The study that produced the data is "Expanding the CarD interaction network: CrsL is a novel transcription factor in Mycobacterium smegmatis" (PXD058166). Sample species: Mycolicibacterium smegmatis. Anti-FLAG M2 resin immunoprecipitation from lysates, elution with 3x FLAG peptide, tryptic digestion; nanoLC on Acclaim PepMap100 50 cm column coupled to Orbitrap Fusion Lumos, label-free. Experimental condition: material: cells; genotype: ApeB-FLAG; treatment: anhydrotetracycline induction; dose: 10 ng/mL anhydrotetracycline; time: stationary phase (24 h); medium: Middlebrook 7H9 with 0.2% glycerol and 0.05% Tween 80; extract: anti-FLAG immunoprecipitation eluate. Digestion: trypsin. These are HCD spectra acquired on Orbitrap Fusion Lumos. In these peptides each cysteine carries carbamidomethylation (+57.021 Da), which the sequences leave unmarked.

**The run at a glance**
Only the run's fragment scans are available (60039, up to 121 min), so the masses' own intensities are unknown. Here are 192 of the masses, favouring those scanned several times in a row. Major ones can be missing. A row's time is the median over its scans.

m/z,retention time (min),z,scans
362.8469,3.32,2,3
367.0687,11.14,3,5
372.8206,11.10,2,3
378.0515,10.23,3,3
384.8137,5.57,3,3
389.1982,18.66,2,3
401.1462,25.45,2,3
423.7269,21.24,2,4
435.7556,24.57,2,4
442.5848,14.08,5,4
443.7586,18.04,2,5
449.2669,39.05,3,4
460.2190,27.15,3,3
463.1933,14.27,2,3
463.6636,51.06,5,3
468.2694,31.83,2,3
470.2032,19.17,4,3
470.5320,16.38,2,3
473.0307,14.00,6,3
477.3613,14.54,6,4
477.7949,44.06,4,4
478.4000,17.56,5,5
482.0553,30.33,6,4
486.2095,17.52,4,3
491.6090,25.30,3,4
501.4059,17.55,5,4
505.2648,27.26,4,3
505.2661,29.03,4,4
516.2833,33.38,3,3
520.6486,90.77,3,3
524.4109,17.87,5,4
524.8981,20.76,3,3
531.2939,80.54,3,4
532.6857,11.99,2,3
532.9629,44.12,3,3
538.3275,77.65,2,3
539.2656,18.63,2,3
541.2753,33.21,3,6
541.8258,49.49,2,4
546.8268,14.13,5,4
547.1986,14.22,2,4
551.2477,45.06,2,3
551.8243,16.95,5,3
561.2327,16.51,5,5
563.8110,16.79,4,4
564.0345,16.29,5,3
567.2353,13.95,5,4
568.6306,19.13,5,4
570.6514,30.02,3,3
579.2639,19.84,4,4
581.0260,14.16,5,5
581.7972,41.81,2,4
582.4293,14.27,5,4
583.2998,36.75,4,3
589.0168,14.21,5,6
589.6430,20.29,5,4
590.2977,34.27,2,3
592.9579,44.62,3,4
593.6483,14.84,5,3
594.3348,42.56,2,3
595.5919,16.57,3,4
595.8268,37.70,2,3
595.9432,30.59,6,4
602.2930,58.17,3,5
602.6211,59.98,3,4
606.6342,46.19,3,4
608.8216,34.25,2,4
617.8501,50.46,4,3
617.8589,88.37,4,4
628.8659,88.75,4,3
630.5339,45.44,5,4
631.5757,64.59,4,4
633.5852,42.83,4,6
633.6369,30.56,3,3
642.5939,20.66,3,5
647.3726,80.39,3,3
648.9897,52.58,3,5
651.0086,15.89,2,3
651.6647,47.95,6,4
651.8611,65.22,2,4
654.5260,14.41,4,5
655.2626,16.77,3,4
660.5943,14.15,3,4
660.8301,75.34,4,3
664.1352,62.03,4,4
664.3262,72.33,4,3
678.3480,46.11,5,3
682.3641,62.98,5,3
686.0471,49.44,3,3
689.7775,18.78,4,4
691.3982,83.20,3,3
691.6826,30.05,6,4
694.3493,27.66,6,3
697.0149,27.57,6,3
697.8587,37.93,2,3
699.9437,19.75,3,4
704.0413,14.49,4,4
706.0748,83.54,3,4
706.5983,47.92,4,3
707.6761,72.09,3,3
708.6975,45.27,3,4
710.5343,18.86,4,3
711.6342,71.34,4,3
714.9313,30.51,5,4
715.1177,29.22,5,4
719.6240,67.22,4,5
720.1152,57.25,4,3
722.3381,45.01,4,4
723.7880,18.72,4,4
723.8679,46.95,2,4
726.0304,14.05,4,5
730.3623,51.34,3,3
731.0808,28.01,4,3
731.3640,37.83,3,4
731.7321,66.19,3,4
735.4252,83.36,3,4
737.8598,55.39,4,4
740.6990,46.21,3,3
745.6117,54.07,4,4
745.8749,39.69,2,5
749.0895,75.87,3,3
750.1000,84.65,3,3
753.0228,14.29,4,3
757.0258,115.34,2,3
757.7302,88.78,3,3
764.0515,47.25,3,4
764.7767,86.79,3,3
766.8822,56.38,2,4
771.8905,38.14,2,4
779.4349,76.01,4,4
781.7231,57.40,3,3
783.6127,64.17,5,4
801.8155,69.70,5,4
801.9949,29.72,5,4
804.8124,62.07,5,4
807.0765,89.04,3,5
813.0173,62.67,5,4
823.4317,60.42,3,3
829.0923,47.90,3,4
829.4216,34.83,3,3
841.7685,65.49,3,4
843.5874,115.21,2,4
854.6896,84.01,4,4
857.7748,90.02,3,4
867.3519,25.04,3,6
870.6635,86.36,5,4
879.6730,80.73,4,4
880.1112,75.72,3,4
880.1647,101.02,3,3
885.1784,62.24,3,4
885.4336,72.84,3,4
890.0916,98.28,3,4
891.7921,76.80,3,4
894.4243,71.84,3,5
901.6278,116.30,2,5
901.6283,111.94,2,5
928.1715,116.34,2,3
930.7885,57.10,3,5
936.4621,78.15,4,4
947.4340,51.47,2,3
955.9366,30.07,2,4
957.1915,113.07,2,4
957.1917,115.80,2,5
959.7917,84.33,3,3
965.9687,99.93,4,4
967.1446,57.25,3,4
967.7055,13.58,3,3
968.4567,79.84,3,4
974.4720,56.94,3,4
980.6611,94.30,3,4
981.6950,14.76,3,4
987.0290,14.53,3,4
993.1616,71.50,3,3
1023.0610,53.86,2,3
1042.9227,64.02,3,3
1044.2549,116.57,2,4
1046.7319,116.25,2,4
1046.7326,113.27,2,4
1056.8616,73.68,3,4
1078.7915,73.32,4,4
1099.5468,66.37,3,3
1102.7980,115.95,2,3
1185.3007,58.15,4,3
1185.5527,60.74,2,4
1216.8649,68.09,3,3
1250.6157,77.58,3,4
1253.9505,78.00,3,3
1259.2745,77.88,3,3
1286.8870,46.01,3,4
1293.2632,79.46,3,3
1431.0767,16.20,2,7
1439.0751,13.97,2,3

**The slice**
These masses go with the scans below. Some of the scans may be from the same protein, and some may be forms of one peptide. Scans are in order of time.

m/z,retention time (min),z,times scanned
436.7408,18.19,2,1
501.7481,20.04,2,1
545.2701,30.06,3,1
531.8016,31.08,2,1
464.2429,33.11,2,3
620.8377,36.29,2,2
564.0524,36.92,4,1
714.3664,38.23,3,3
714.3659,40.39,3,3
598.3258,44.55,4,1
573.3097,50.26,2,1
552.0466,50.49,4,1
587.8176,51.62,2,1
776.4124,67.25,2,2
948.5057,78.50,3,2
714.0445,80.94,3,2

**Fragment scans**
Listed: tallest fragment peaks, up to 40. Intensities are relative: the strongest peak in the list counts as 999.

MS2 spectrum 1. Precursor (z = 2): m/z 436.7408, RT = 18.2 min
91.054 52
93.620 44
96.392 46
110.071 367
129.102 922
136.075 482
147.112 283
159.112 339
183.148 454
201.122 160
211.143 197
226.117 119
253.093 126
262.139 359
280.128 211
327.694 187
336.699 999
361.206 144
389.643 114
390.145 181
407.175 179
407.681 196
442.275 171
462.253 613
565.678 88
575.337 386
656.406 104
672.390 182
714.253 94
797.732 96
Hits: {"EAPLTVDK": "99%"}
From: Decaprenylphosphoryl-2-keto-beta-D-erythro-pentose reductase (dprE2, A0R610)
Fragment annotation: y(1)-H2O at 129.102; y(1) at 147.112; internal-PL-CO at 183.148; internal-TV at 201.122; internal-PL at 211.143; y(2) at 262.139; b(3)-H2O at 280.128; y(6)-H2O^2 at 327.694; y(6)^2 at 336.699; y(3) at 361.206; y(4) at 462.253; y(5) at 575.337; y(6) at 672.390

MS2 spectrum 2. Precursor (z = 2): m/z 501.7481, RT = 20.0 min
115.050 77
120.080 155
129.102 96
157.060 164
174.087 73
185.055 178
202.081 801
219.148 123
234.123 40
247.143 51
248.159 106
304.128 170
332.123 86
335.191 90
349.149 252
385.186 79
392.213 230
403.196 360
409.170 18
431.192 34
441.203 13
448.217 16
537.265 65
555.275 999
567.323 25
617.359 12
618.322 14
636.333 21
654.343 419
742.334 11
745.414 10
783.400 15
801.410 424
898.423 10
Hits: {"SNFVYGSTK": "99%"}
From: Decaprenylphosphoryl-2-keto-beta-D-erythro-pentose reductase (dprE2, A0R610)
Fragment annotation: imm F at 120.080; y(1)-H2O at 129.102; a(2) at 174.087; b(2)-NH3 at 185.055; b(2) at 202.081; internal-FV-CO at 219.148; internal-FV at 247.143; y(2) at 248.159; b(3)-NH3 at 332.123; y(3) at 335.191; b(3) at 349.149; y(4) at 392.213; internal-YGST at 409.170; b(4)-NH3 at 431.192; b(4) at 448.217; y(5)-H2O at 537.265; y(5) at 555.275; y(6)-H2O at 636.333; y(6) at 654.343; y(7)-H2O at 783.400; y(7) at 801.410; y(8)-NH3 at 898.423

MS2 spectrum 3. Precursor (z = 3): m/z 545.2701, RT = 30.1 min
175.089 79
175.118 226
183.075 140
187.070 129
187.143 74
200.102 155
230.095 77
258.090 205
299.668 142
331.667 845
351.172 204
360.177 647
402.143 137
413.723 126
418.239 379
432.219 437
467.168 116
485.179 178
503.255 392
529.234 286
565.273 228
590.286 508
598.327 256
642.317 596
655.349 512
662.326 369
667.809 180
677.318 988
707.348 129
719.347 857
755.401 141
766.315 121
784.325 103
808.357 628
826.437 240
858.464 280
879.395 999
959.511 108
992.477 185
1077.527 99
Hits: {"AQGSGQIIAMSSAAGER": "99%"}
From: Decaprenylphosphoryl-2-keto-beta-D-erythro-pentose reductase (dprE2, A0R610)
Fragment annotation: y(1) at 175.118; b(2)-NH3 at 183.075; b(2) at 200.102; y(4) at 432.219; y(5) at 503.255; b(6) at 529.234; y(6) at 590.286; b(7) at 642.317; y(7) at 677.318; b(8) at 755.401; y(8) at 808.357; b(9) at 826.437; y(9) at 879.395; y(10) at 992.477
Probable second peptide in the scan: ADLPCGSTIGPM[Oxidation]TAAR, 3+, precursor 545.26. Ions: b(2) at 187.070; y(4) at 418.239; y(5) at 565.273; y(6) at 662.326; y(7) at 719.347; y(11) at 1077.527

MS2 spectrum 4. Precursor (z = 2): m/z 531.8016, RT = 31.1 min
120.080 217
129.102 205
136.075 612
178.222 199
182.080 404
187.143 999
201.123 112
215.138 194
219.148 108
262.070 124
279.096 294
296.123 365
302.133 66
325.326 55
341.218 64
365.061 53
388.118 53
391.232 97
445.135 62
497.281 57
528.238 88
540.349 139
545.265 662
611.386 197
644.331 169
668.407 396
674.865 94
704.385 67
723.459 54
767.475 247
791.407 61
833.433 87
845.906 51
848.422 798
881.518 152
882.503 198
Hits: {"KAVQIAGVNY": "99%"}
From: Decaprenylphosphoryl-2-keto-beta-D-erythro-pentose reductase (dprE2, A0R610)
Fragment annotation: imm Y at 136.075; y(1) at 182.080; y(2)-NH3 at 279.096; y(2) at 296.123; internal-VQI at 341.218; b(5) at 540.349; b(6) at 611.386; b(7) at 668.407; b(8) at 767.475; b(9) at 881.518

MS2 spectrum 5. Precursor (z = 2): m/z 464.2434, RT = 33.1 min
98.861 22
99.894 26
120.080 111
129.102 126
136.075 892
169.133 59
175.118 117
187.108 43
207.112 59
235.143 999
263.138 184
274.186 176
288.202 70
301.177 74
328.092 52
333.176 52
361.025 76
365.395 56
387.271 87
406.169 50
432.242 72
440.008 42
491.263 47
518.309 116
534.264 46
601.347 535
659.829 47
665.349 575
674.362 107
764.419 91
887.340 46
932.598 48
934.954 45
Hits: {"YVM[Oxidation]MVLR": "95%", "YVMM[Oxidation]VLR": "5%"}
From: Decaprenylphosphoryl-2-keto-beta-D-erythro-pentose reductase (dprE2, A0R610)
Fragment annotation, taking the likeliest candidate: imm Y at 136.075; y(1) at 175.118; a(2) at 235.143; b(2) at 263.138; y(2) at 288.202; y(5)-CH4SO^2 at 301.177; y(5)^2 at 333.176; y(3) at 387.271; p-CH4SO^2 at 432.242; y(4) at 518.309; y(5)-CH4SO at 601.347; y(5) at 665.349; y(6) at 764.419

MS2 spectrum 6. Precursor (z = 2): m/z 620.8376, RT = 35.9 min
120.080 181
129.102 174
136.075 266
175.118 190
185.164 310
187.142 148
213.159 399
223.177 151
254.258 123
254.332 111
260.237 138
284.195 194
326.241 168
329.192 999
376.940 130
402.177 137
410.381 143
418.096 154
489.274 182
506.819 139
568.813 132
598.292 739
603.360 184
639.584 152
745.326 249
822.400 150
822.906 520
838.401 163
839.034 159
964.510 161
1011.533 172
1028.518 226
Hits: {"IVLAVM[Oxidation]PGDPGR": "99%"}
From: Decaprenylphosphoryl-2-keto-beta-D-erythro-pentose reductase (dprE2, A0R610)
Fragment annotation: y(1) at 175.118; a(2) at 185.164; b(2) at 213.159; internal-VLA at 284.195; b(3) at 326.241; y(3) at 329.192; y(6) at 598.292; y(7) at 745.326; y(10) at 1028.518

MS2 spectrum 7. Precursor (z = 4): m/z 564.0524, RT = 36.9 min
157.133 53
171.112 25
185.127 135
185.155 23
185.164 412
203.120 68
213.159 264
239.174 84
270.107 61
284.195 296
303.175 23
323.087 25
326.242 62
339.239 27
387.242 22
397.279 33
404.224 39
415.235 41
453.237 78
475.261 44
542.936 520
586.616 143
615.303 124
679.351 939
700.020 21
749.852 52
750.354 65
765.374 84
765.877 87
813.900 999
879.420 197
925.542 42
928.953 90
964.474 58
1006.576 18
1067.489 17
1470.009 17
Hits: {"IVLAVMPGDPGRDAAVEQMRK": "90%"}
From: Decaprenylphosphoryl-2-keto-beta-D-erythro-pentose reductase (dprE2, A0R610)
Fragment annotation: internal-LA-CO at 157.133; internal-AV at 171.112; internal-LA at 185.127; a(2) at 185.164; b(2) at 213.159; internal-PGD at 270.107; internal-VLA at 284.195; b(3) at 326.242; b(4) at 397.279; internal-LAVM at 415.235; y(12)^3 at 453.237; y(15)^3 at 542.936; y(16)^3 at 586.616; y(12)^2 at 679.351; y(14)^2 at 765.374; y(14)^2 M+1 at 765.877; y(15)^2 at 813.900; y(16)^2 at 879.420; y(17)^2 at 928.953; y(18)^2 at 964.474

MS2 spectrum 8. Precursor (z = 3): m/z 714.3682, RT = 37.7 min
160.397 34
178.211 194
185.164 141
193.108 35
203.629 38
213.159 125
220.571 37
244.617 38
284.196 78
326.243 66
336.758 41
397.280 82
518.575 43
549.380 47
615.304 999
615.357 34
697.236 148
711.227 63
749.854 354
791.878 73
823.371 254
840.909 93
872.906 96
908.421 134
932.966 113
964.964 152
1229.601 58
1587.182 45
Against scan 6, this peptide measures about 900.42 Da heavier. Shared peaks include scan 6's b(2) and b(3). Shifted by that mass: scan 6's y(3) to 1229.601 (y(11) here).
Hits: {"IVLAVM[Oxidation]PGDPGRDAAVEQMR": "90%"}
From: Decaprenylphosphoryl-2-keto-beta-D-erythro-pentose reductase (dprE2, A0R610)
Fragment annotation: a(2) at 185.164; b(2) at 213.159; internal-VLA at 284.196; b(3) at 326.243; b(4) at 397.280; y(11)^2 at 615.304; y(14)^2 at 749.854; y(15)^2 at 823.371; y(16)-CH4SO^2 at 840.909; y(16)^2 at 872.906; y(17)^2 at 908.421; y(18)-CH4SO^2 at 932.966; y(18)^2 at 964.964; y(11) at 1229.601

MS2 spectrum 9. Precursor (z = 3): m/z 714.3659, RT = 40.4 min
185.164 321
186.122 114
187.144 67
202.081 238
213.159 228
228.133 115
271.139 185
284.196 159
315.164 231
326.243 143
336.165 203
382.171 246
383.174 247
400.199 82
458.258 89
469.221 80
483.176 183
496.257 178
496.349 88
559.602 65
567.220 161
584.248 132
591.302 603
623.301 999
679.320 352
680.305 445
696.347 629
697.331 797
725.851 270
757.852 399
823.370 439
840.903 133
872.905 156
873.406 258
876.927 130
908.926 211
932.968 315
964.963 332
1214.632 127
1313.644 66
Same precursor as scan 8, but 3 min later. A modification may sit on another residue here, which would move the fragments between the two sites. The peaks in common include scan 8's b(2), b(3), y(15)^2, y(16)^2 and y(18)^2.
Hits: {"IVLAVMPGDPGRDAAVEQM[Oxidation]R": "90%"}
From: Decaprenylphosphoryl-2-keto-beta-D-erythro-pentose reductase (dprE2, A0R610)
Fragment annotation: a(2) at 185.164; b(2) at 213.159; internal-VLA at 284.196; b(3) at 326.243; b(5) at 496.349; y(11)-CH4SO^2 at 591.302; y(11)^2 at 623.301; y(14)-CH4SO^2 at 725.851; y(14)^2 at 757.852; y(15)^2 at 823.370; y(16)-CH4SO^2 at 840.903; y(16)^2 at 872.905; y(16)^2 M+1 at 873.406; y(18)-CH4SO^2 at 932.968; y(18)^2 at 964.963

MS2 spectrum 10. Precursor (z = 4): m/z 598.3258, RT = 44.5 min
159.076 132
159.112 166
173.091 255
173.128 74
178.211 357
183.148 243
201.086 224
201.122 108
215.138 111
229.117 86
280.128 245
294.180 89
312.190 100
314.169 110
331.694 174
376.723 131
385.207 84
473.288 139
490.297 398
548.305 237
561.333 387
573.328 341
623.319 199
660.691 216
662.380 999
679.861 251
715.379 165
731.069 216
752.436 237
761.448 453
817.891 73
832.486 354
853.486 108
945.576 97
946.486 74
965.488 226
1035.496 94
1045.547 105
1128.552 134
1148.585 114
Hits: {"EAPLTVDKEYVAELAVTASAKGK": "90%"}
From: Decaprenylphosphoryl-2-keto-beta-D-erythro-pentose reductase (dprE2, A0R610)
Fragment annotation: internal-AS at 159.076; a(2) at 173.091; internal-TV-CO at 173.128; b(2) at 201.086; internal-TV at 201.122; internal-LT at 215.138; b(3)-H2O at 280.128; internal-PLT-H2O at 294.180; internal-PLT at 312.190; internal-AEL at 314.169; y(7)^2 at 331.694; internal-AELA at 385.207; y(10)^2 at 473.288; y(5) at 490.297; y(21)^4 at 548.305; y(6) at 561.333; y(12)^2 at 573.328; b(11)^2 at 623.319; y(19)^3 at 660.691; y(7) at 662.380; y(8) at 761.448; y(9) at 832.486; y(10) at 945.576; b(9)-H2O at 965.488; b(10)-H2O at 1128.552

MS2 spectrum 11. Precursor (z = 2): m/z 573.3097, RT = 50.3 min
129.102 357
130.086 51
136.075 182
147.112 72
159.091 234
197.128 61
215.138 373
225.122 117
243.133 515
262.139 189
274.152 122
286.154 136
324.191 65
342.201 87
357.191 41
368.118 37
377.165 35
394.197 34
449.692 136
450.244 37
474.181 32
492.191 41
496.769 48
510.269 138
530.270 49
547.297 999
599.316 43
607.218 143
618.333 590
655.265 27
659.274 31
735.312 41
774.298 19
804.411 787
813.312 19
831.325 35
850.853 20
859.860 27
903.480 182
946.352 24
Hits: {"ELVWAPGAFR": "99%"}
From: Decaprenylphosphoryl-2-keto-beta-D-erythro-pentose reductase (dprE2, A0R610)
Fragment annotation: imm W at 159.091; a(2) at 215.138; b(2)-H2O at 225.122; b(2) at 243.133; y(5)^2 at 274.152; internal-VW at 286.154; b(3)-H2O at 324.191; b(3) at 342.201; internal-VWA at 357.191; y(7)-NH3^2 at 394.197; y(4) at 450.244; b(4)-H2O at 510.269; y(5)-NH3 at 530.270; y(5) at 547.297; b(5) at 599.316; y(6) at 618.333; y(7) at 804.411; y(8) at 903.480

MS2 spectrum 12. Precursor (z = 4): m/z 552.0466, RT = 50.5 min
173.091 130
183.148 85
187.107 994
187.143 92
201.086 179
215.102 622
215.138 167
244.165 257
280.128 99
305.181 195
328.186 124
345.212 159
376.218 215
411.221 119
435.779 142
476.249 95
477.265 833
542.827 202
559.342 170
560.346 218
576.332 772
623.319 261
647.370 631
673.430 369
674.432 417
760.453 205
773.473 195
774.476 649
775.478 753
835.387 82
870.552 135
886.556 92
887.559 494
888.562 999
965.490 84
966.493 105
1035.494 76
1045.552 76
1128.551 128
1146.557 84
Relative to scan 10, this peptide measures about 185.12 Da lighter. Recurring here: that scan's b(2) and b(11)^2. Shifted by that mass: that scan's y(5) to 305.181 (y(3) here), y(6) to 376.218 (y(4) here), y(7) to 477.265 (y(5) here), y(8) to 576.332 (y(6) here), y(9) to 647.370 (y(7) here).
Hits: {"EAPLTVDKEYVAELAVTASAK": "99%"}
From: Decaprenylphosphoryl-2-keto-beta-D-erythro-pentose reductase (dprE2, A0R610)
Fragment annotation: a(2) at 173.091; b(2) at 201.086; b(3)-H2O at 280.128; y(3) at 305.181; y(4) at 376.218; b(4) at 411.221; y(5) at 477.265; y(6) at 576.332; b(11)^2 at 623.319; y(7) at 647.370; y(8) at 760.453; b(9)-H2O at 965.490; b(10)-H2O at 1128.551; b(10) at 1146.557
Probable second peptide in the scan: DVLTITLTPK, 2+, precursor 550.83. Ions: b(2) at 215.102; y(2) at 244.165; b(3) at 328.186; y(3) at 345.212; y(5) at 559.342; y(7) at 773.473; y(8) at 886.556

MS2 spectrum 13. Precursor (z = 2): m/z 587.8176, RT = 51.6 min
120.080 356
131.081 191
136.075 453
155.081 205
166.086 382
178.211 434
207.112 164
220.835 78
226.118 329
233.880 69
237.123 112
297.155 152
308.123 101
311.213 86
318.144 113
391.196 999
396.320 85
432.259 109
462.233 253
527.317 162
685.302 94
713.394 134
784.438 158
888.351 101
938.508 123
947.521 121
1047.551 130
Hits: {"GKELVWAPGAF": "99%"}
From: Decaprenylphosphoryl-2-keto-beta-D-erythro-pentose reductase (dprE2, A0R610)
Fragment annotation: imm F at 120.080; internal-PG at 155.081; y(1) at 166.086; internal-APG at 226.118; y(2) at 237.123; b(3)-H2O at 297.155; y(4) at 391.196; y(5) at 462.233; b(5) at 527.317; b(6) at 713.394; b(7) at 784.438; b(9) at 938.508

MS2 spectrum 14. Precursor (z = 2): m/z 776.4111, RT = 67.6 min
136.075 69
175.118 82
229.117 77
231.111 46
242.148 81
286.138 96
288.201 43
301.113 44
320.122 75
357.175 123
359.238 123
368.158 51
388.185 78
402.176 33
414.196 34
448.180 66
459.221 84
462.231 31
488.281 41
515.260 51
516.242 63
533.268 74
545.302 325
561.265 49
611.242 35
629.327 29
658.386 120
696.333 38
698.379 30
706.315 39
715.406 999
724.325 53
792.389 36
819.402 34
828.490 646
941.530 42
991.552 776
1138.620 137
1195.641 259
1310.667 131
Hits: {"AGLDGFYLGLGEALR": "99%"}
From: Decaprenylphosphoryl-2-keto-beta-D-erythro-pentose reductase (dprE2, A0R610)
Fragment annotation: imm Y at 136.075; y(1) at 175.118; internal-LD at 229.117; b(3) at 242.148; internal-GLD at 286.138; y(2) at 288.201; internal-DGF at 320.122; b(4) at 357.175; y(3) at 359.238; internal-GFY at 368.158; b(5) at 414.196; y(4) at 488.281; a(6) at 533.268; y(5) at 545.302; b(6) at 561.265; y(6) at 658.386; a(7) at 696.333; y(7)-NH3 at 698.379; b(7)-H2O at 706.315; y(7) at 715.406; b(7) at 724.325; b(8)-H2O at 819.402; y(8) at 828.490; y(9) at 991.552; y(10) at 1138.620; y(11) at 1195.641; y(12) at 1310.667

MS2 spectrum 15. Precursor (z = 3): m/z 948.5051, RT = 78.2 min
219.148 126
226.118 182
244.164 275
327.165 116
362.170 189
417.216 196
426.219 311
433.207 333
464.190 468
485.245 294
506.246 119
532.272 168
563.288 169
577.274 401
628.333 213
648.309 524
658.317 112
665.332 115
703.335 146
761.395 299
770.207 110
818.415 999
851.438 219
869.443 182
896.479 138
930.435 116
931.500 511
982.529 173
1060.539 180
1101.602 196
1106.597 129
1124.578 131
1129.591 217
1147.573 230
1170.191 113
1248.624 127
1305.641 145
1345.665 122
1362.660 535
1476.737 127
Hits: {"VFDAVGNPQTILLLGGTSEIGLAICER": "99%"}
From: Decaprenylphosphoryl-2-keto-beta-D-erythro-pentose reductase (dprE2, A0R610)
Fragment annotation: a(2) at 219.148; internal-PQ at 226.118; internal-PQT at 327.165; b(3) at 362.170; b(4) at 433.207; y(3) at 464.190; b(5) at 532.272; y(4) at 577.274; y(5) at 648.309; b(7) at 703.335; y(6) at 761.395; y(7) at 818.415; y(8) at 931.500; y(9) at 1060.539; b(11)-H2O at 1124.578; y(10) at 1147.573; y(11) at 1248.624; y(12) at 1305.641; y(13) at 1362.660

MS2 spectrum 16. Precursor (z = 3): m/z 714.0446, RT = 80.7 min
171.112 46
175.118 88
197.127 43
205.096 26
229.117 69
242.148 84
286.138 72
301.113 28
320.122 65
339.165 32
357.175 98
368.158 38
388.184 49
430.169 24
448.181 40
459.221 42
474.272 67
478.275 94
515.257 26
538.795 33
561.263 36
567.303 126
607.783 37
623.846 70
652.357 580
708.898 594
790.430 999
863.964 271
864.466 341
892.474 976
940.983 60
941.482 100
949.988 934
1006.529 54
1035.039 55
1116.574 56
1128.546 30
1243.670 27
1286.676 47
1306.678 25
Against scan 14, the neutral mass is about 588.30 Da heavier. The peaks in common include that scan's b(3), b(4), b(6) and y(1).
Hits: {"AGLDGFYLGLGEALREFGVR": "99%"}
From: Decaprenylphosphoryl-2-keto-beta-D-erythro-pentose reductase (dprE2, A0R610)
Fragment annotation: internal-GL at 171.112; y(1) at 175.118; internal-GF at 205.096; internal-LD at 229.117; b(3) at 242.148; internal-GLD at 286.138; internal-DGF at 320.122; b(4)-H2O at 339.165; b(4) at 357.175; internal-GFY at 368.158; y(8)^2 at 474.272; y(4) at 478.275; y(9)^2 at 538.795; b(6) at 561.263; y(10)^2 at 567.303; y(11)^2 at 623.846; y(12)^2 at 652.357; y(13)^2 at 708.898; y(14)^2 at 790.430; y(15)^2 at 863.964; y(15)^2 M+1 at 864.466; y(16)^2 at 892.474; y(17)-H2O^2 at 940.983; y(17)-NH3^2 at 941.482; y(17)^2 at 949.988; y(18)^2 at 1006.529; y(19)^2 at 1035.039; y(10)-NH3 at 1116.574; y(12)-NH3 at 1286.676

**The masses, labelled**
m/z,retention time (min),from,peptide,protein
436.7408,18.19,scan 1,EAPLTVDK,dprE2
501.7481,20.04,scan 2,SNFVYGSTK,dprE2
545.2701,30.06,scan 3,AQGSGQIIAMSSAAGER,dprE2
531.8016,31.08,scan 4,KAVQIAGVNY,dprE2
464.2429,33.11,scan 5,YVM[Oxidation]MVLR (site uncertain),dprE2
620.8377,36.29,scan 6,IVLAVM[Oxidation]PGDPGR,dprE2
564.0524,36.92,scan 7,IVLAVMPGDPGRDAAVEQMRK,dprE2
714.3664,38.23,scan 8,IVLAVM[Oxidation]PGDPGRDAAVEQMR,dprE2
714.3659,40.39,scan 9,IVLAVMPGDPGRDAAVEQM[Oxidation]R,dprE2
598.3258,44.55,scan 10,EAPLTVDKEYVAELAVTASAKGK,dprE2
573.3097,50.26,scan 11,ELVWAPGAFR,dprE2
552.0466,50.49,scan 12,EAPLTVDKEYVAELAVTASAK,dprE2
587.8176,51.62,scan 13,GKELVWAPGAF,dprE2
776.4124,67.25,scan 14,AGLDGFYLGLGEALR,dprE2
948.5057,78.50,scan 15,VFDAVGNPQTILLLGGTSEIGLAICER,dprE2
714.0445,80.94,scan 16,AGLDGFYLGLGEALREFGVR,dprE2

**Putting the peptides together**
- Scans 1, 2, 3, 4, 5, 6, 7, 8, 9, 10, 11, 12, 13, 14, 15 and 16: 15 peptides of Decaprenylphosphoryl-2-keto-beta-D-erythro-pentose reductase (dprE2, A0R610). These scans cover residues 2-28, 37-57, 111-120, 136-152, 156-184 and 203-242 of its 254 residues.